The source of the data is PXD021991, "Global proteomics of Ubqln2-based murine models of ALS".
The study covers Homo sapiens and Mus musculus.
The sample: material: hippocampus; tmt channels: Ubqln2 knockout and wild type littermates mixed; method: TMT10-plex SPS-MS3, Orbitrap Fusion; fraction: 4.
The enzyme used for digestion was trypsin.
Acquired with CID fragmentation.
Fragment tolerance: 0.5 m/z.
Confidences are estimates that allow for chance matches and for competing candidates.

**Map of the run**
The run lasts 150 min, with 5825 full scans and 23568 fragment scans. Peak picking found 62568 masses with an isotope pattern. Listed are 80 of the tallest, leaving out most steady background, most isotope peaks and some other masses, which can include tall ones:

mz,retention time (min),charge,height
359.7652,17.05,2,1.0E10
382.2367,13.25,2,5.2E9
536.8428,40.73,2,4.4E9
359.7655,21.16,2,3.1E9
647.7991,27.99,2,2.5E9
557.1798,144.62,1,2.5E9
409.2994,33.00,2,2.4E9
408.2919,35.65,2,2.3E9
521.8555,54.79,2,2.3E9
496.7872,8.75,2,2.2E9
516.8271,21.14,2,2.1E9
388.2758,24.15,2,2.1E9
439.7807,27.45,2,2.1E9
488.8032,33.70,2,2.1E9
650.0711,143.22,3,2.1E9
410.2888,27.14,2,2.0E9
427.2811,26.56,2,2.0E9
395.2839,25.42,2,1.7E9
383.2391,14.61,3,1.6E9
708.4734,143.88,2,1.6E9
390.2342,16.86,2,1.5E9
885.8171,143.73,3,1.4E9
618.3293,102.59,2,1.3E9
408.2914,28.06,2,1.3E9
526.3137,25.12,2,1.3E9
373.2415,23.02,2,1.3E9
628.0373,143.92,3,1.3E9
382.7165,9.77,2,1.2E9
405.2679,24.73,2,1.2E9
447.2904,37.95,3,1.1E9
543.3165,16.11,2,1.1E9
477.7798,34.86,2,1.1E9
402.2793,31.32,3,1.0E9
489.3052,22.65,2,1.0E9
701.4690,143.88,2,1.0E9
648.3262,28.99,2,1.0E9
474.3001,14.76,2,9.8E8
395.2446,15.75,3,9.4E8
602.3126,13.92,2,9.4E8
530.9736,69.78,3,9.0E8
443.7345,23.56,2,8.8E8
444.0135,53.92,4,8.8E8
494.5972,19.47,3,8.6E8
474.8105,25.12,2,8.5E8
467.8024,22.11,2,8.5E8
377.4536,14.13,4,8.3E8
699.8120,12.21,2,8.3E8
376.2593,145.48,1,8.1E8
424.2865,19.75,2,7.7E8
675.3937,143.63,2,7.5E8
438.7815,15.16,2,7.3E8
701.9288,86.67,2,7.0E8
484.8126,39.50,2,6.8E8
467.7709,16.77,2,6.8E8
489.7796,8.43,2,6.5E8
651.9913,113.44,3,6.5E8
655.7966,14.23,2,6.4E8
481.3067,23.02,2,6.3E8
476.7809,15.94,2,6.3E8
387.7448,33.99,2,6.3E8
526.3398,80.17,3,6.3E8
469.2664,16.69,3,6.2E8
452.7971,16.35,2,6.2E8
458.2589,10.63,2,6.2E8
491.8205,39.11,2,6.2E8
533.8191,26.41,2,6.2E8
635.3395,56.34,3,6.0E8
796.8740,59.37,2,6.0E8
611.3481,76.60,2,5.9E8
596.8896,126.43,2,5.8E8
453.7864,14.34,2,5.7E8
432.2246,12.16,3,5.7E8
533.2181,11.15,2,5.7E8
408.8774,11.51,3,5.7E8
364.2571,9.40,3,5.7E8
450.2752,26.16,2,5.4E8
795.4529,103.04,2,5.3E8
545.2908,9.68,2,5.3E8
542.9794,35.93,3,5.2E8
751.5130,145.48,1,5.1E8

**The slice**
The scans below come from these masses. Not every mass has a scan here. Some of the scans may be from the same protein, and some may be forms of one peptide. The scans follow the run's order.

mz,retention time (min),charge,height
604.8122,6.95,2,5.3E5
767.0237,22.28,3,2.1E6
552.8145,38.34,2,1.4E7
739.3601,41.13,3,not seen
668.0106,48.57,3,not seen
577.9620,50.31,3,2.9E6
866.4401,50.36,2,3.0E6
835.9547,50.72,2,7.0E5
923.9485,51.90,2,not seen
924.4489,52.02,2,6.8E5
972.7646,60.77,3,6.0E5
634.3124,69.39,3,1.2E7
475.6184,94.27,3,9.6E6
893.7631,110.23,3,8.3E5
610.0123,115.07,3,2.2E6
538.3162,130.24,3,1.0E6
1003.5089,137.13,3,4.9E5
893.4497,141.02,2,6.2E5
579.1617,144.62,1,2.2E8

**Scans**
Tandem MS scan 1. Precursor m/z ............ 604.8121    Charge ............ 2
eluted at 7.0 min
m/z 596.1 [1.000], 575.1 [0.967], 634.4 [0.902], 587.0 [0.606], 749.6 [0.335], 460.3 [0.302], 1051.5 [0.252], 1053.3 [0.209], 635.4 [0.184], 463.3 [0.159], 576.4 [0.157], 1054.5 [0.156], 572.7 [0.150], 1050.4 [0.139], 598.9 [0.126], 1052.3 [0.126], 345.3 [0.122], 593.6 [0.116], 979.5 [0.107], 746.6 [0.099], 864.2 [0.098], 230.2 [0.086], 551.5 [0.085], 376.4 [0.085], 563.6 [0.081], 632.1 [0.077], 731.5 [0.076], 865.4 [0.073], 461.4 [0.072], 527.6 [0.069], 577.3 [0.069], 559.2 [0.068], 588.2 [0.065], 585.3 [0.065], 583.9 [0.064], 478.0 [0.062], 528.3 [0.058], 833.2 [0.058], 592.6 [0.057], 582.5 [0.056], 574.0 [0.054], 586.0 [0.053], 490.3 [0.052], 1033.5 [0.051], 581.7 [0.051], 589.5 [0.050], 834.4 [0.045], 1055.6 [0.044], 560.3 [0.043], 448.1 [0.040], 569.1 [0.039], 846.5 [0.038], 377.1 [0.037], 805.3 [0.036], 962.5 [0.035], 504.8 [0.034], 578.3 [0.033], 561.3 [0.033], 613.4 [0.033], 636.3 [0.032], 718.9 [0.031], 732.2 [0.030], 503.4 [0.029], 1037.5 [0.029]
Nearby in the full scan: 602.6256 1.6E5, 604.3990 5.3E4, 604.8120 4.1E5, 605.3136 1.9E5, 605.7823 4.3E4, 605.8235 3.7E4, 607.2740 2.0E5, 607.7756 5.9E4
Best match: (tmt)-DDDGNSK(tmt) (0.99)
From: Translation initiation factor IF-3, mitochondrial (Mtif3, Q9CZD5)
Interpreted peaks: 596.1 (precursor-H2O++), 575.1 (b3), 634.4 (y4), 749.6 (y5), 460.3 (b2), 635.4 (y4 13C), 463.3 (y2), 345.3 (b1), 746.6 (b5), 864.2 (y6), 376.4 (y1), 731.5 (y5-H2O), 461.4 (b2 13C), 846.5 (y6-H2O)

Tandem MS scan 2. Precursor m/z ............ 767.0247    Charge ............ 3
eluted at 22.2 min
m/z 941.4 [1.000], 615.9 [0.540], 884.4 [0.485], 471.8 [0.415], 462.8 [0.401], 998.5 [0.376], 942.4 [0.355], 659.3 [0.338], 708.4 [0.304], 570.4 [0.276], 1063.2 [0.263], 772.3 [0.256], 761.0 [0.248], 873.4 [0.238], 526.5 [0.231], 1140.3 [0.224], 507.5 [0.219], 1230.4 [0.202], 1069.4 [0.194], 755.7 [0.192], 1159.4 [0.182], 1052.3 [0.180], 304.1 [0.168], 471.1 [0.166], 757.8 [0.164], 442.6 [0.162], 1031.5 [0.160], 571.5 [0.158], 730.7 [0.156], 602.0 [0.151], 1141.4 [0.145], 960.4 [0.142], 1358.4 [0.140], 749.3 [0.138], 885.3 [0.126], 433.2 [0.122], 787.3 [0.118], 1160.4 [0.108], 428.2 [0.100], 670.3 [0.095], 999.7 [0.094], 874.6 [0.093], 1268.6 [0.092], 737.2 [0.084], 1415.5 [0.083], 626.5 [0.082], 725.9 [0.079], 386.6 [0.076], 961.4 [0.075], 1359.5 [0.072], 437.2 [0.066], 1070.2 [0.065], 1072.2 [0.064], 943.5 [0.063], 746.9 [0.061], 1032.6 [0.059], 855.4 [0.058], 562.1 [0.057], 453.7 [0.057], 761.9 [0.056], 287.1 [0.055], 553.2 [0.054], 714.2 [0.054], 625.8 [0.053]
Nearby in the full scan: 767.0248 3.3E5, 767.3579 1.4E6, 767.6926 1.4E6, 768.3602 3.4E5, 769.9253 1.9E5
Best match: (tmt)-NEEGLTSAQAQGPGC(cam)HEER (0.99)
From: Microtubule-associated tumor suppressor candidate 2 homolog (Mtus2, Q3UHD3)
Interpreted peaks: 941.4 (y8), 615.9 (b10++), 884.4 (y7), 998.5 (b17++), 942.4 (y8 13C), 659.3 (b4), 708.4 (b12++), 570.4 (y4), 1063.2 (b18++), 772.3 (b5), 761.0 (precursor-H2O+++), 873.4 (b6), 1140.3 (y10), 1230.4 (b10), 1069.4 (y9), 1159.4 (b9), 304.1 (y2), 471.1 (y8++), 442.6 (y7++), 1031.5 (b8), 1141.4 (y10 13C), 960.4 (b7), 885.3 (y7 13C), 433.2 (y3), 787.3 (y6), 1160.4 (b9 13C), 670.3 (y12++), 874.6 (b6 13C), 1268.6 (y11), 1415.5 (b12), 386.6 (b5++), 961.4 (b7 13C), 437.2 (b6++), 1032.6 (b8 13C), 855.4 (b6-H2O), 287.1 (y2-NH3), 553.2 (y4-NH3), 714.2 (y13++), 625.8 (y11-H2O++)

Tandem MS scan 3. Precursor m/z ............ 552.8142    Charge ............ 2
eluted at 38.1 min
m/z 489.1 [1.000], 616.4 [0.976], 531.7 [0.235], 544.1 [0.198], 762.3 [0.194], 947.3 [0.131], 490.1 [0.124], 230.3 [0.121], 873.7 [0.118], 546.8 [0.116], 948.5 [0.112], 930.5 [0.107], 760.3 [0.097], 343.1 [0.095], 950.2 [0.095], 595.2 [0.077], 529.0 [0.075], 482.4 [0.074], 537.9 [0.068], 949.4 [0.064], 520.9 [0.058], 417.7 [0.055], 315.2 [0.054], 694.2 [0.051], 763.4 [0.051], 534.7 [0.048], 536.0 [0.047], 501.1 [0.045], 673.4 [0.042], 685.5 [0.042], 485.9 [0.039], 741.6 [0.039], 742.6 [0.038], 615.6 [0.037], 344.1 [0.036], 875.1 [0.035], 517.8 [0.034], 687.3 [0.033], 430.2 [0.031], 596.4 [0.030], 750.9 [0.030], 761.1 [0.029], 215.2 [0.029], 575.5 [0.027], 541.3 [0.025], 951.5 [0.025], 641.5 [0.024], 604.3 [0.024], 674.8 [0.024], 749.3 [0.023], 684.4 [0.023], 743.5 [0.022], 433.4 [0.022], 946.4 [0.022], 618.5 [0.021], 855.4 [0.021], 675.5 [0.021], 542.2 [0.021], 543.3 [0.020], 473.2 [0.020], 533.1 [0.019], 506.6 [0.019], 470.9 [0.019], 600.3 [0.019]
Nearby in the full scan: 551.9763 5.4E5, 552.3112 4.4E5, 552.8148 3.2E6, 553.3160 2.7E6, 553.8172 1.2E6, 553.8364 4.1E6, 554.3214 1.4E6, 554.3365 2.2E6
Best match: (tmt)-LSADGSLGR (0.99)
From: Ras and Rab interactor 1 (Rin1, Q921Q7)
Interpreted peaks: 489.1 (y5), 616.4 (b4), 762.3 (y8), 490.1 (y5 13C), 930.5 (b8), 760.3 (b6), 343.1 (b1), 315.2 (a1), 763.4 (y8 13C), 501.1 (b3), 673.4 (b5), 430.2 (b2), 761.1 (b6 13C), 604.3 (y6), 855.4 (b7-H2O)

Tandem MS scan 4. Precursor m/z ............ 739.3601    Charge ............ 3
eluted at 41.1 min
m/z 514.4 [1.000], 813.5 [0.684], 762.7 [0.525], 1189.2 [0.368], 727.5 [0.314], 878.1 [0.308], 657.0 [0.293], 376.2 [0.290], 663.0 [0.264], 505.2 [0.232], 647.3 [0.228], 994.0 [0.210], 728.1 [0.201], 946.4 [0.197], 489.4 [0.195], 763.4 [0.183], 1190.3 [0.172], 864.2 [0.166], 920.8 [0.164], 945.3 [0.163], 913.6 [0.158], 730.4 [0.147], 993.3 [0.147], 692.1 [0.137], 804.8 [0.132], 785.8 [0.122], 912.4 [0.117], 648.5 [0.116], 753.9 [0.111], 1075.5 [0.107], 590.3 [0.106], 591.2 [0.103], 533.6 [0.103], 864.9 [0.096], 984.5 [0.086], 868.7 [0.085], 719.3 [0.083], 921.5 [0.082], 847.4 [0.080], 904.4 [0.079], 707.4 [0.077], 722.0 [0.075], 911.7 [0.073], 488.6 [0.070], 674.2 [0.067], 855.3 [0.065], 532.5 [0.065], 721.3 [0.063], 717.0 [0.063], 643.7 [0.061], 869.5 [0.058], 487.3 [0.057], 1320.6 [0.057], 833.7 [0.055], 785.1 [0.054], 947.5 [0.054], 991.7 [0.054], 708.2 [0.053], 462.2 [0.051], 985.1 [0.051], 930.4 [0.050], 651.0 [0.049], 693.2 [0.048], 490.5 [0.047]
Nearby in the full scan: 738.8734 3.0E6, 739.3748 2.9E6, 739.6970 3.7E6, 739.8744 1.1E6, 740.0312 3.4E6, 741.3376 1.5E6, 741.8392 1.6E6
Best match: TEC(cam)AETPRDEPPADGTLK(tmt) (0.99)
From: Serine/threonine-protein phosphatase 5 (Ppp5c, Q60676)
Interpreted peaks: 514.4 (y8++), 813.5 (y13++), 762.7 (y12++), 1189.2 (b10), 727.5 (b13++), 878.1 (y14++), 376.2 (y1), 647.3 (y4), 994.0 (y16++), 489.4 (y2), 1190.3 (b10 13C), 864.2 (b16++), 920.8 (b17++), 945.3 (b8), 913.6 (y15++), 692.1 (b6 or b12++), 785.8 (b14++), 648.5 (y4 13C), 753.9 (y12-H2O++), 590.3 (y3), 984.5 (y16-H2O++), 674.2 (b6-H2O), 855.3 (b16-H2O++), 643.7 (b11++), 462.2 (b4), 930.4 (y7), 490.5 (y2 13C)

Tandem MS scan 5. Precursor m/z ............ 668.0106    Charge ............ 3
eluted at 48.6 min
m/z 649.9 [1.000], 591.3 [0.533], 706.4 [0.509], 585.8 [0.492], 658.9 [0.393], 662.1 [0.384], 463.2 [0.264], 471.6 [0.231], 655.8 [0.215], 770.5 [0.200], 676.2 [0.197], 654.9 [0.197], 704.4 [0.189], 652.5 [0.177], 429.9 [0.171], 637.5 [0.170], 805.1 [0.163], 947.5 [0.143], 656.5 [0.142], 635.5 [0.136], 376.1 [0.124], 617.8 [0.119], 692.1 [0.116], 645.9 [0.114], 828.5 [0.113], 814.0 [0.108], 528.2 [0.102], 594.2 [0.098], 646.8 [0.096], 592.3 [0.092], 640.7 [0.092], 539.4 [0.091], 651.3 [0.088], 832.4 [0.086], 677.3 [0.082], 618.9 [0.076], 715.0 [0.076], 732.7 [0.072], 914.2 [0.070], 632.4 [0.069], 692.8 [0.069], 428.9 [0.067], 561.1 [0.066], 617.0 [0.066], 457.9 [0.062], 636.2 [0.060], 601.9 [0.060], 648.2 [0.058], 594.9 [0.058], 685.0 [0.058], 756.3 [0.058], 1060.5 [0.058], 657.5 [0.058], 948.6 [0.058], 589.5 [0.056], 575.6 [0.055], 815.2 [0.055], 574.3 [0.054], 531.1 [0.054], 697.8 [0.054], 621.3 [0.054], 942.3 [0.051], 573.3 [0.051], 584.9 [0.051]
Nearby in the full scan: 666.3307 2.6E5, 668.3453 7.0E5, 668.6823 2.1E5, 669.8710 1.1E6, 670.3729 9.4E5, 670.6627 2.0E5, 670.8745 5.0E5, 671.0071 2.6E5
Best match: (tmt)-SEDDEHLDQIQSK(tmt) (0.99)
From: Activating transcription factor 7-interacting protein 1 (Atf7ip, Q7TT18)
Interpreted peaks: 649.9 (b9++), 591.3 (y3), 706.4 (b10++), 585.8 (b8++), 662.1 (precursor-H2O+++), 463.2 (y2), 471.6 (b6++), 770.5 (b11++), 676.2 (b4), 654.9 (y9-H2O++), 704.4 (y4), 805.1 (b5 or b12-H2O++), 947.5 (y6), 376.1 (y1), 814.0 (b12++), 528.2 (b7++), 592.3 (y3 13C), 640.7 (b9-H2O++), 832.4 (y5), 677.3 (b4 13C), 561.1 (b3), 1060.5 (y7), 948.6 (y6 13C), 574.3 (y3-NH3), 942.3 (b6), 573.3 (y3-H2O)

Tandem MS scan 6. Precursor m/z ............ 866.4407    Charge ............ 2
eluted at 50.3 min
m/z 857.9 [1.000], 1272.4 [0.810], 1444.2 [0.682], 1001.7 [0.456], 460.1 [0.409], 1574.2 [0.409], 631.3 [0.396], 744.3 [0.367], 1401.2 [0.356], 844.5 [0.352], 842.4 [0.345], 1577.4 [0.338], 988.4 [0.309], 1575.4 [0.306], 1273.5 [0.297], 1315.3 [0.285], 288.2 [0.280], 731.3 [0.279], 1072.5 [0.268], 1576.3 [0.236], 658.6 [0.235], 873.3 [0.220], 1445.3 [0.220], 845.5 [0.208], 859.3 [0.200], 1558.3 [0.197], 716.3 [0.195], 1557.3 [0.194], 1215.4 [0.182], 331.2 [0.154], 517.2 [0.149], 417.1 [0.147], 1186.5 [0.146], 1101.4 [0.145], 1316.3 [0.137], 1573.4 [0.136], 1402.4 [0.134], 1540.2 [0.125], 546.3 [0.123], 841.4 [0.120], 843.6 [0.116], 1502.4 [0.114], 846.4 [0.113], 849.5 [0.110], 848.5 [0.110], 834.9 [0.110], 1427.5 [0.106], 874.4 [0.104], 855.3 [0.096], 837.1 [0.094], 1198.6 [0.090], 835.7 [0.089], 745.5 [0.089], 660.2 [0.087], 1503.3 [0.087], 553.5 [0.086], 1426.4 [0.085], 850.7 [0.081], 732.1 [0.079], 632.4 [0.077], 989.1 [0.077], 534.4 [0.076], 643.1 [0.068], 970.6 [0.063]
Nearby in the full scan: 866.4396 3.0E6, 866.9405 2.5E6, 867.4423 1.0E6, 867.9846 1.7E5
Best match: (tmt)-TEGNLEQANEELR (0.99)
From: Voltage-dependent L-type calcium channel subunit alpha-1C (Cacna1c, Q01815) (or a close relative)
Interpreted peaks: 1272.4 (y11), 460.1 (b2), 631.3 (b4), 744.3 (b5), 1401.2 (y12), 988.4 (y8), 1273.5 (y11 13C), 288.2 (y2), 731.3 (y6), 1072.5 (b8), 873.3 (b6), 859.3 (y7), 716.3 (a5), 1215.4 (y10), 331.2 (b1), 517.2 (b3), 417.1 (y3), 1186.5 (b9), 1101.4 (y9), 1402.4 (y12 13C), 546.3 (y4), 841.4 (y7-H2O), 1427.5 (b11-NH3), 874.4 (b6 13C), 855.3 (b6-H2O), 745.5 (b5 13C), 660.2 (y5), 632.4 (b4 13C), 643.1 (y5-NH3)

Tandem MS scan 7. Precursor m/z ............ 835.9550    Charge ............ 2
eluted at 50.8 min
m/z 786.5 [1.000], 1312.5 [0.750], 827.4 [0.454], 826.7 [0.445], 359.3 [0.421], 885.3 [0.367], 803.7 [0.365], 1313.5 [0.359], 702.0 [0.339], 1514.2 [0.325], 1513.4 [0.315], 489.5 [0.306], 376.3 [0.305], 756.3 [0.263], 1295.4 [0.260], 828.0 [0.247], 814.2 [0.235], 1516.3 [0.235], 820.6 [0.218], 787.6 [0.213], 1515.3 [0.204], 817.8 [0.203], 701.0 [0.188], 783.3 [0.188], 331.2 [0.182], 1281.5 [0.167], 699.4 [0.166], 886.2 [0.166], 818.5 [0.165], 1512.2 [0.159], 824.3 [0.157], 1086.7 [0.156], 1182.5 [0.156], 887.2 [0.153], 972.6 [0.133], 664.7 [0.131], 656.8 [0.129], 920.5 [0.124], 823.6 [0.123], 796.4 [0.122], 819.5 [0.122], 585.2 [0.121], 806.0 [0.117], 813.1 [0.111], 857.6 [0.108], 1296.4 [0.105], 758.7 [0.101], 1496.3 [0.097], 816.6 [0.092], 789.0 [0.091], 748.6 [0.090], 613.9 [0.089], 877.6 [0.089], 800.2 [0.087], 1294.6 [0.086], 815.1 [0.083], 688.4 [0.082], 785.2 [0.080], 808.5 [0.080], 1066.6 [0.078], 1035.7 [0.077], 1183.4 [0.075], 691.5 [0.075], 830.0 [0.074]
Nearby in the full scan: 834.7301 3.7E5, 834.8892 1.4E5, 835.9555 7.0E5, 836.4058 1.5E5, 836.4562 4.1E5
Best match: (tmt)-EPENGEPAEIK(tmt) (0.99)
From: Spartin (Spart, Q8R1X6)
Interpreted peaks: 786.5 (y5), 1312.5 (y10), 827.4 (precursor-H2O++), 359.3 (b1), 885.3 (b6), 1313.5 (y10 13C), 489.5 (y2), 376.3 (y1), 756.3 (b5), 787.6 (y5 13C), 331.2 (a1), 699.4 (b4), 886.2 (b6 13C), 1086.7 (y8), 1182.5 (b9), 972.6 (y7), 656.8 (y10++), 585.2 (b3), 1294.6 (y10-H2O), 1035.7 (b8-H2O), 1183.4 (b9 13C)

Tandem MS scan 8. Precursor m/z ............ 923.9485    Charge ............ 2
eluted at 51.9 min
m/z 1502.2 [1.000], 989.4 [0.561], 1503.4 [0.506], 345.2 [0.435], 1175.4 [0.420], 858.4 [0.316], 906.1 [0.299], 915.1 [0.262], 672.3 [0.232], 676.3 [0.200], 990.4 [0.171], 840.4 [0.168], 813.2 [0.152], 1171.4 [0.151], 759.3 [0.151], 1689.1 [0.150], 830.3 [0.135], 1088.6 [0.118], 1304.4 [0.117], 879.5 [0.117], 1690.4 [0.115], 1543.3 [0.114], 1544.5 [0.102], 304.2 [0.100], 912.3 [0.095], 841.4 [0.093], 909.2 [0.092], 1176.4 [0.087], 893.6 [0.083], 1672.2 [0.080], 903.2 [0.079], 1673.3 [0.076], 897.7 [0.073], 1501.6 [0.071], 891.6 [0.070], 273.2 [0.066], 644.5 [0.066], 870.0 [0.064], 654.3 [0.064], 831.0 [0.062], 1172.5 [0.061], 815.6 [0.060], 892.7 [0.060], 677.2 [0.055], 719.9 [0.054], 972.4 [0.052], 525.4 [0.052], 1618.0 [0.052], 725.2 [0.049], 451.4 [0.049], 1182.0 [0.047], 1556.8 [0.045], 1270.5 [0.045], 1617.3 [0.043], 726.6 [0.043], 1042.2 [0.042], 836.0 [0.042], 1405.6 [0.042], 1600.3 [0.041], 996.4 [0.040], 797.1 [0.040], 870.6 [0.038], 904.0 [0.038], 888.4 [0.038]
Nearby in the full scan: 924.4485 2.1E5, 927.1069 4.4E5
Best match: (tmt)-DPTESVPSEVSGEER (0.99)
From: Microtubule-associated tumor suppressor candidate 2 homolog (Mtus2, Q3UHD3)
Interpreted peaks: 1502.2 (y14), 989.4 (y9), 345.2 (b1), 1175.4 (y11), 858.4 (b6), 915.1 (precursor-H2O++), 672.3 (b4), 676.3 (y6), 990.4 (y9 13C), 840.4 (b6-H2O), 1171.4 (b9), 759.3 (b5), 830.3 (a6), 1088.6 (y10), 1304.4 (y12), 304.2 (y2), 841.4 (b6-H2O 13C), 1176.4 (y11 13C), 654.3 (b4-H2O), 1172.5 (b9 13C), 677.2 (y6 13C), 972.4 (y9-NH3), 1270.5 (b10), 1405.6 (y13)

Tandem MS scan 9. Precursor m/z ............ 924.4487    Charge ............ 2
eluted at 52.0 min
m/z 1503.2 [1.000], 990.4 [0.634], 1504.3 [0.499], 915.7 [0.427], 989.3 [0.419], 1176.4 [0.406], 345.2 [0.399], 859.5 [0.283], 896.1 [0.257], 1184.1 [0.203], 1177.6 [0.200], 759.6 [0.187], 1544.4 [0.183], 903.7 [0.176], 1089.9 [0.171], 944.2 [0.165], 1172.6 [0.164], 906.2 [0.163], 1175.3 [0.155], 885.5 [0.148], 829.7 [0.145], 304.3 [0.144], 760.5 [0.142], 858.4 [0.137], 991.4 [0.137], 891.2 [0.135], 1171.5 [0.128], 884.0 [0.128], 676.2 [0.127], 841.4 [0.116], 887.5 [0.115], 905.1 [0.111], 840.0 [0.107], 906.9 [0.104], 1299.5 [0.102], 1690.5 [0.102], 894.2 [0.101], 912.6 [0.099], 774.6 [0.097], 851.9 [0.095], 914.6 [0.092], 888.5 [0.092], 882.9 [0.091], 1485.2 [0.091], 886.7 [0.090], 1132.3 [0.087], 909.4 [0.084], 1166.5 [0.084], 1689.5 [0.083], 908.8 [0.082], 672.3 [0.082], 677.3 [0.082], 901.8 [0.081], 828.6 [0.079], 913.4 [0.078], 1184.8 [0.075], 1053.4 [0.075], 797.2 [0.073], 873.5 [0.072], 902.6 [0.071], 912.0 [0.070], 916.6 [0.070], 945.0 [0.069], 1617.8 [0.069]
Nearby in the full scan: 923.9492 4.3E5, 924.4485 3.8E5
Best match: (tmt)-DPTESVPSEVSGEER as its M+1 isotope (0.60); anything else (0.40)
From: Microtubule-associated tumor suppressor candidate 2 homolog (Mtus2, Q3UHD3), if the peptide is right
Interpreted peaks: 989.3 (y9), 345.2 (b1), 759.6 (b5), 1175.3 (y11), 304.3 (y2), 858.4 (b6), 1171.5 (b9), 676.2 (y6), 672.3 (b4)

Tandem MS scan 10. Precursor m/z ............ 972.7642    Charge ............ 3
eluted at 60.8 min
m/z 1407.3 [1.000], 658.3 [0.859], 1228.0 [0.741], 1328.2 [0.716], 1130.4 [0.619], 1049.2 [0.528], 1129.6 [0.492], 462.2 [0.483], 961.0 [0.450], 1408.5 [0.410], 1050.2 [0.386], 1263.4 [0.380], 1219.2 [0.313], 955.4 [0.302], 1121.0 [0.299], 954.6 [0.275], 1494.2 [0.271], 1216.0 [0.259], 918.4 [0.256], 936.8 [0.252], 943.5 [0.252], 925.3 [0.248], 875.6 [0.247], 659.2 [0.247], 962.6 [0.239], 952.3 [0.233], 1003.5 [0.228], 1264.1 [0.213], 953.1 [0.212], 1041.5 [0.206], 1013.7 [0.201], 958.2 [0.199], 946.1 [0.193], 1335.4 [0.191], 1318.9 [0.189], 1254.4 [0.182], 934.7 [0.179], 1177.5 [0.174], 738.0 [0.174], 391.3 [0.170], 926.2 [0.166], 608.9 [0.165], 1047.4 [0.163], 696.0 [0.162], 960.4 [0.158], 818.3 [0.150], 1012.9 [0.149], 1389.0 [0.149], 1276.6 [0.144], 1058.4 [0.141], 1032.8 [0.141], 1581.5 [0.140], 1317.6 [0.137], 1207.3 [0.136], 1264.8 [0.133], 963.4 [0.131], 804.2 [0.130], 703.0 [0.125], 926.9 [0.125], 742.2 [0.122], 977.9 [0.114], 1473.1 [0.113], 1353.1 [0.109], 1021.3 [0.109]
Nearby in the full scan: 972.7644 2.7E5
Best match: (tmt)-GNSLDSDEC(cam)SLSSGTQSSGC(cam)PVAESR (0.99)
From: Rho guanine nucleotide exchange factor TIAM2 (Tiam2, Q6ZPF3)
Interpreted peaks: 658.3 (y6), 1228.0 (b22++), 1328.2 (b24++), 1130.4 (b20++), 1049.2 (y10), 462.2 (y4), 1050.2 (y10 13C), 1263.4 (b23++), 1219.2 (b22-H2O++), 1121.0 (b20-H2O++), 918.4 (b7), 925.3 (b16-H2O++), 659.2 (y6 13C), 962.6 (y9), 1335.4 (y13), 934.7 (b16++), 1177.5 (y11), 391.3 (y3), 1047.4 (b8), 818.3 (y7), 1581.5 (b13), 1207.3 (b9), 963.4 (y9 13C), 977.9 (b17++), 1021.3 (b18++)

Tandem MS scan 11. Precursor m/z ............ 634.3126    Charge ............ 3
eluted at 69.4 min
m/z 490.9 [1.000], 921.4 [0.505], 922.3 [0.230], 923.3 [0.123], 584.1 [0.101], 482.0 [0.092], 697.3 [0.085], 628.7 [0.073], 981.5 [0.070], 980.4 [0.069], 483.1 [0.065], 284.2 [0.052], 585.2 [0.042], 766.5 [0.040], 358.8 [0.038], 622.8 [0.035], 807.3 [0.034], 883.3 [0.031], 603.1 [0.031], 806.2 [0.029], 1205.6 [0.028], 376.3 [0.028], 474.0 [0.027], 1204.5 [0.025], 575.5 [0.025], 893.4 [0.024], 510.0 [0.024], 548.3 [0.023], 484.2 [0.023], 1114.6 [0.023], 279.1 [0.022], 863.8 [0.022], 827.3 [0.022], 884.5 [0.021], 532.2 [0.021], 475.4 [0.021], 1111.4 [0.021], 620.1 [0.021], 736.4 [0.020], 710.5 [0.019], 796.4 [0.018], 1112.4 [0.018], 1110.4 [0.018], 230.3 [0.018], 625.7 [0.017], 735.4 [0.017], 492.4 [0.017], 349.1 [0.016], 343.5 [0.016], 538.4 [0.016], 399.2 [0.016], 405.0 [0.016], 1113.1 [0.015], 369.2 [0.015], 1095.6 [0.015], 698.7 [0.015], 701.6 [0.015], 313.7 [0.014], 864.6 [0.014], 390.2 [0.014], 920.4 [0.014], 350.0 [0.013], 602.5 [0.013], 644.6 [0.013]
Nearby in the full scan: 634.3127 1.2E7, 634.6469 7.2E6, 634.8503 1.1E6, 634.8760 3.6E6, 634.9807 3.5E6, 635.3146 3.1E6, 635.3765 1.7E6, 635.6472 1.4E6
Best match: (tmt)-IMTC(cam)ADPGEITNGHR (0.99)
From: Seizure 6-like protein 2 (Sez6l2, Q4V9Z5)
Interpreted peaks: 490.9 (y9++), 921.4 (b6), 922.3 (b6 13C), 584.1 (y5), 482.0 (y9-H2O++ or y9-NH3++), 697.3 (y6), 980.4 (y9), 585.2 (y5 13C), 883.3 (y8), 1204.5 (b9), 548.3 (y10++), 863.8 (b14++), 884.5 (y8 13C)

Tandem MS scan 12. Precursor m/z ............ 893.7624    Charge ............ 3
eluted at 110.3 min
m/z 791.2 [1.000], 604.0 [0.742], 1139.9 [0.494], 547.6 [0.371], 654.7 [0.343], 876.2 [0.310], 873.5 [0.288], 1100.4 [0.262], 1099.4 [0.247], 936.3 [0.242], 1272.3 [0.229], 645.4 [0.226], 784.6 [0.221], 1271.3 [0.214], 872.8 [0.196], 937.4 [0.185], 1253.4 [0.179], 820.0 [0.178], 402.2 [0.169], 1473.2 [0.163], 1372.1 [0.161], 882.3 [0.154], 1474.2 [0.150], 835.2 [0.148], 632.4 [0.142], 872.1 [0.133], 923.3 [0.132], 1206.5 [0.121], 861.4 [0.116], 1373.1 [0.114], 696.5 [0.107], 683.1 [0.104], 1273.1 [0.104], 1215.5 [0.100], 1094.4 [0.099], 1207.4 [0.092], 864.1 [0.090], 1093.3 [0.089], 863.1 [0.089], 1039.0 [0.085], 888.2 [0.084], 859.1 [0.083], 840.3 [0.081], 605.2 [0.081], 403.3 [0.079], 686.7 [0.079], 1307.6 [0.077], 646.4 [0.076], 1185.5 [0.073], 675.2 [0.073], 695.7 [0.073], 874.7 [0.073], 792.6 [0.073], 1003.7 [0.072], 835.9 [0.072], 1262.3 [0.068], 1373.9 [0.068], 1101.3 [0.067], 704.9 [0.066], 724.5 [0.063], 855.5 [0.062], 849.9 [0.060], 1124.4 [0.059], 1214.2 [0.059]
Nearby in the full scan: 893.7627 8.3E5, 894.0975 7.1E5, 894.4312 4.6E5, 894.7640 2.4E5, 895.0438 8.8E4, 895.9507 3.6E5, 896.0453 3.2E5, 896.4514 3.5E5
Best match: (tmt)-RGETC(cam)FLLTTGDYTC(cam)ASDGGIR (0.99)
From: Voltage-gated potassium channel KCNC2 (Kcnc2, Q14B80)
Interpreted peaks: 791.2 (b12++), 604.0 (y6), 1139.9 (b18++), 547.6 (b7++), 654.7 (b9++), 1099.4 (y10), 936.3 (y9), 1271.3 (y12), 872.8 (b13++), 937.4 (y9 13C), 1253.4 (b21++ or y12-H2O), 402.2 (y4), 1473.2 (y14), 1474.2 (y14 13C), 835.2 (y8), 1206.5 (b8), 1207.4 (b8 13C), 1093.3 (b7), 605.2 (y6 13C), 686.7 (y13++), 1307.6 (b9), 675.2 (y7), 1003.7 (y18++), 704.9 (b10++), 1214.2 (y11)

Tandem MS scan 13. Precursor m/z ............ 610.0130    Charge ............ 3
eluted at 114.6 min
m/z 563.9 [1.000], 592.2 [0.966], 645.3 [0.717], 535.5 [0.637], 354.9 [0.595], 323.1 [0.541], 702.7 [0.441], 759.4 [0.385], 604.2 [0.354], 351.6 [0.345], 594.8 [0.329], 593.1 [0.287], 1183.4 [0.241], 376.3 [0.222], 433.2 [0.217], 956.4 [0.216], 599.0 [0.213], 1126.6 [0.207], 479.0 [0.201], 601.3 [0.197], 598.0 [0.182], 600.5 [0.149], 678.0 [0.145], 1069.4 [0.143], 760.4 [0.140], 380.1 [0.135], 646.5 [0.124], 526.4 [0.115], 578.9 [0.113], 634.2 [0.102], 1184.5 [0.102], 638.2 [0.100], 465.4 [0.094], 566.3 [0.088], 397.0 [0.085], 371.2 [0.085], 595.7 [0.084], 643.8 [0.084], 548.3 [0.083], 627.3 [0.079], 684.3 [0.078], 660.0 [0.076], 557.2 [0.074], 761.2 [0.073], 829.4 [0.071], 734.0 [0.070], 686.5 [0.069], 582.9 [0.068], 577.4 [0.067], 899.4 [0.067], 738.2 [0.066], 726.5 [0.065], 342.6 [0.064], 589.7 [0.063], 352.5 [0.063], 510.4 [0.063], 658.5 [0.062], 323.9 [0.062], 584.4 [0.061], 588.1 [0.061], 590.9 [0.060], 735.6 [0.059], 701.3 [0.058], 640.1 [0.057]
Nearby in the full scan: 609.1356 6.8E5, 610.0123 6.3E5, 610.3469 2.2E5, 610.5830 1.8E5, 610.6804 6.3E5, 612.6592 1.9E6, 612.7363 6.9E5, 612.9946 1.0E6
Best match: (tmt)-LGIEDAAGLGGPDGK(tmt) (0.99)
From: Voltage-gated potassium channel KCNC2 (Kcnc2, Q14B80)
Interpreted peaks: 563.9 (b10++), 592.2 (b11++), 645.3 (y4), 535.5 (b9++), 323.1 (y4++), 759.4 (y6), 604.2 (precursor-H2O+++), 351.6 (y5++), 1183.4 (b11), 376.3 (y1), 433.2 (y2), 956.4 (b8), 1126.6 (b10), 479.0 (b8++), 1069.4 (b9), 760.4 (y6 13C), 380.1 (y6++), 526.4 (b9-H2O++), 1184.5 (b11 13C), 465.4 (y8++), 548.3 (y3), 627.3 (y4-H2O), 684.3 (y5-H2O), 899.4 (b7), 658.5 (y12++)

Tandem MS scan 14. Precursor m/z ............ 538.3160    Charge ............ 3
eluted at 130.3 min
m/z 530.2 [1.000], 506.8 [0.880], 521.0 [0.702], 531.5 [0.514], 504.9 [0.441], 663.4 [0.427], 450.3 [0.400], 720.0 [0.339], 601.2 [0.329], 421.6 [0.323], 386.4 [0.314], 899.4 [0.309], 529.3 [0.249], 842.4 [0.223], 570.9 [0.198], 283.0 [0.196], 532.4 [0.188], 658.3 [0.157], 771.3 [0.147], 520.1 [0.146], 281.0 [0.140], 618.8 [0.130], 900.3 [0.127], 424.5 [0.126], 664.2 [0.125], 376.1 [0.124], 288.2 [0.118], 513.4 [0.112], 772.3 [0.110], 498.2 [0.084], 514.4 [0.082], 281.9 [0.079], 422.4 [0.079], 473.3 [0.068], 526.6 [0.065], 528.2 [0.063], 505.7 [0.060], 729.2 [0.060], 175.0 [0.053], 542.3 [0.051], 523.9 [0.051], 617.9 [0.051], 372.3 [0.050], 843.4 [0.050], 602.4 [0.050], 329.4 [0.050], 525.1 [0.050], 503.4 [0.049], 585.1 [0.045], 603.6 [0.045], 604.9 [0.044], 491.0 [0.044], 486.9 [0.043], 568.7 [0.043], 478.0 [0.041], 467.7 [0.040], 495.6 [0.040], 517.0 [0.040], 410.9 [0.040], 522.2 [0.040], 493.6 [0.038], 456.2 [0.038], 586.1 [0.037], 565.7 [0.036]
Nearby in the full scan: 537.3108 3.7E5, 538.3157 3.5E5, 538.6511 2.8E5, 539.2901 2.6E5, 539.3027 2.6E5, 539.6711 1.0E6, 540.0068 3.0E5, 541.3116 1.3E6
Best match: (tmt)-SLNNIAGLAGNALR (0.99)
From: Voltage-gated potassium channel KCNC2 (Kcnc2, Q14B80)
Interpreted peaks: 530.2 (y5), 506.8 (b8++), 663.4 (b12++), 450.3 (b7++), 720.0 (b13++), 601.2 (y6), 421.6 (y9++), 386.4 (y8++), 899.4 (b7), 842.4 (b6 or y9), 570.9 (b10++), 658.3 (b4), 771.3 (y8 or b5), 618.8 (b11-H2O++), 900.3 (b7 13C), 288.2 (y2), 498.2 (b8-H2O++ or b8-NH3++), 473.3 (y4), 175.0 (y1), 542.3 (b9++), 456.2 (y4-NH3)

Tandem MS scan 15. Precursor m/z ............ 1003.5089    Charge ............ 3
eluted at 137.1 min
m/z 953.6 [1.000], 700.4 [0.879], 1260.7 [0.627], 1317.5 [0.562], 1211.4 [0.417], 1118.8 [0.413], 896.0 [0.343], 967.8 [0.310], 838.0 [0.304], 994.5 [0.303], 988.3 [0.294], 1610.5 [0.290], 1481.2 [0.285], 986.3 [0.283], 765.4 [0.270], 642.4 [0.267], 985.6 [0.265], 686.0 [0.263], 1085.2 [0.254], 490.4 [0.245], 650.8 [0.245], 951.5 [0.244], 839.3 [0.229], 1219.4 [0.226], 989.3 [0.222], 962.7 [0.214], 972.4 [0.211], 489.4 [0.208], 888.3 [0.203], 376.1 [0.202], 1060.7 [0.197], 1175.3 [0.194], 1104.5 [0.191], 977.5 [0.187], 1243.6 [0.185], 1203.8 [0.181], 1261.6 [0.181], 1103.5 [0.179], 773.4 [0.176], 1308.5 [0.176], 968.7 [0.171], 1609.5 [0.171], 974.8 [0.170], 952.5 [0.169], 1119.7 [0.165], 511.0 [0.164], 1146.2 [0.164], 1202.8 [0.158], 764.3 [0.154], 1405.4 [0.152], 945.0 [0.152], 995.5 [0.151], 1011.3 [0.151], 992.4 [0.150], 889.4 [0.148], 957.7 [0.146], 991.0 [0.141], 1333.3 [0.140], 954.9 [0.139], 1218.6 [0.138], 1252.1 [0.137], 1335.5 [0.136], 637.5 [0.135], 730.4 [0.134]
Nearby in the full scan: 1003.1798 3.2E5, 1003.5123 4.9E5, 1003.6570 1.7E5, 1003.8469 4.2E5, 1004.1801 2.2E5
Best match: (tmt)-SIVNN(deam)GHSFNVEFDDSQDNAVLK(tmt) (0.75); (tmt)-SIVN(deam)NGHSFNVEFDDSQDNAVLK(tmt) (0.10); (tmt)-SIVNNGHSFN(deam)VEFDDSQDNAVLK(tmt) (0.05)
From: Carbonic anhydrase 2 (Ca2, P00920)
Interpreted peaks (top candidate): 953.6 (b15++), 700.4 (b11++), 1260.7 (b21++), 1317.5 (b22++), 1211.4 (b20++), 1118.8 (b18++), 896.0 (b14++), 642.4 (y4-NH3), 985.6 (y15++), 650.8 (b10++), 489.4 (y2), 376.1 (y1), 1103.5 (y8), 773.4 (y5), 1218.6 (y9)

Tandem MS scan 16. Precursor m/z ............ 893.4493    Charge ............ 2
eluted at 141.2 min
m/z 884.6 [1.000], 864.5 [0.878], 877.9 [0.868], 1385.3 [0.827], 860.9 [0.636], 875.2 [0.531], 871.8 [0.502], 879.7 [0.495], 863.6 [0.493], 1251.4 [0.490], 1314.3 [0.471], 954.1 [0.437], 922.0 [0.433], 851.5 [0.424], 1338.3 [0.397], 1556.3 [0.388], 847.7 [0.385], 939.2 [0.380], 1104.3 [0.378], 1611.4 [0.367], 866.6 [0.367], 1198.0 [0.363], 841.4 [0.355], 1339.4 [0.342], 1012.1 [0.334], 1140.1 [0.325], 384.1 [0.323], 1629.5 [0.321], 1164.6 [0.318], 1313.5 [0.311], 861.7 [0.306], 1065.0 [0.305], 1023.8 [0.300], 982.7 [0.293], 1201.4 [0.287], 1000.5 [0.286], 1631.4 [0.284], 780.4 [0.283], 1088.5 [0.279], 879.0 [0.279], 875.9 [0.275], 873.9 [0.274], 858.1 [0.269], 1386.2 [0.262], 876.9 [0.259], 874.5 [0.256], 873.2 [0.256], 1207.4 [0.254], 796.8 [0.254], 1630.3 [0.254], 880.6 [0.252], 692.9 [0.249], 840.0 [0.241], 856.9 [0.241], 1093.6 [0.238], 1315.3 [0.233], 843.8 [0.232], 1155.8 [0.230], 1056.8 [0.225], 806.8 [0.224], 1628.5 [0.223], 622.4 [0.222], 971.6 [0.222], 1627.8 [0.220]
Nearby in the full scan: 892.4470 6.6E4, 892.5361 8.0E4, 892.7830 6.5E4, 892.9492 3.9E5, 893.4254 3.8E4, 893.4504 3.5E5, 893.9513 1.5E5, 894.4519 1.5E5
Best match: (tmt)-SMSSAFC(cam)SLLAPER as its M+1 isotope (0.20); (tmt)-SM(ox)SAAFC(cam)SLLAPER as its M+1 isotope (0.10); anything else (0.70)
From: Ras and Rab interactor 1 (Rin1, Q921Q7), if the peptide is right
Interpreted peaks (top candidate): 1313.5 (b10), 1000.5 (b7), 622.4 (b4)

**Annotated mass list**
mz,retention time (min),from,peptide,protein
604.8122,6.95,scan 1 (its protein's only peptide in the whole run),(tmt)-DDDGNSK(tmt),Mtif3 (rests on one peptide)
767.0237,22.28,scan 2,(tmt)-NEEGLTSAQAQGPGC(cam)HEER,Mtus2
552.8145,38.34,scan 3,(tmt)-LSADGSLGR,Rin1
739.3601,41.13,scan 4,TEC(cam)AETPRDEPPADGTLK(tmt),Ppp5c
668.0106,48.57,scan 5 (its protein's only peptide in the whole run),(tmt)-SEDDEHLDQIQSK(tmt),Atf7ip (rests on one peptide)
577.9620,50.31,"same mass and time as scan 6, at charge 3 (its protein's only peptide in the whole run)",(tmt)-TEGNLEQANEELR,Cacna1c (or a close relative) (rests on one peptide)
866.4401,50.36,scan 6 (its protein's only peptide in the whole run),(tmt)-TEGNLEQANEELR,Cacna1c (or a close relative) (rests on one peptide)
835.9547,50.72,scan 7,(tmt)-EPENGEPAEIK(tmt),Spart
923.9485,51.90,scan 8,(tmt)-DPTESVPSEVSGEER,Mtus2
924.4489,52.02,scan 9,(tmt)-DPTESVPSEVSGEER as its M+1 isotope (uncertain),"Mtus2, if the peptide is right"
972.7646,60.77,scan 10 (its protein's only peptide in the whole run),(tmt)-GNSLDSDEC(cam)SLSSGTQSSGC(cam)PVAESR,Tiam2 (rests on one peptide)
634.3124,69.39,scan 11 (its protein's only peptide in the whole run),(tmt)-IMTC(cam)ADPGEITNGHR,Sez6l2 (rests on one peptide)
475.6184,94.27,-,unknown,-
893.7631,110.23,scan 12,(tmt)-RGETC(cam)FLLTTGDYTC(cam)ASDGGIR,Kcnc2
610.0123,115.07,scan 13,(tmt)-LGIEDAAGLGGPDGK(tmt),Kcnc2
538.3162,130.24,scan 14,(tmt)-SLNNIAGLAGNALR,Kcnc2
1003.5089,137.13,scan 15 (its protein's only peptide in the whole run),(tmt)-SIVNN(deam)GHSFNVEFDDSQDNAVLK(tmt) (site uncertain),Ca2 (rests on one peptide)
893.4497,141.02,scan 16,(tmt)-SMSSAFC(cam)SLLAPER as its M+1 isotope (only a guess),"Rin1, if the peptide is right"
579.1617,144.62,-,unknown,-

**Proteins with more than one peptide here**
- Scans 2 and 8: 2 peptides of Microtubule-associated tumor suppressor candidate 2 homolog (Mtus2, Q3UHD3). These scans cover residues 311-329 and 431-445 of its 1353 residues. Scan 9 may belong here too.
- Scans 12, 13 and 14: 3 peptides of Voltage-gated potassium channel KCNC2 (Kcnc2, Q14B80). These scans cover residues 194-208, 575-596 and 604-617 of its 642 residues.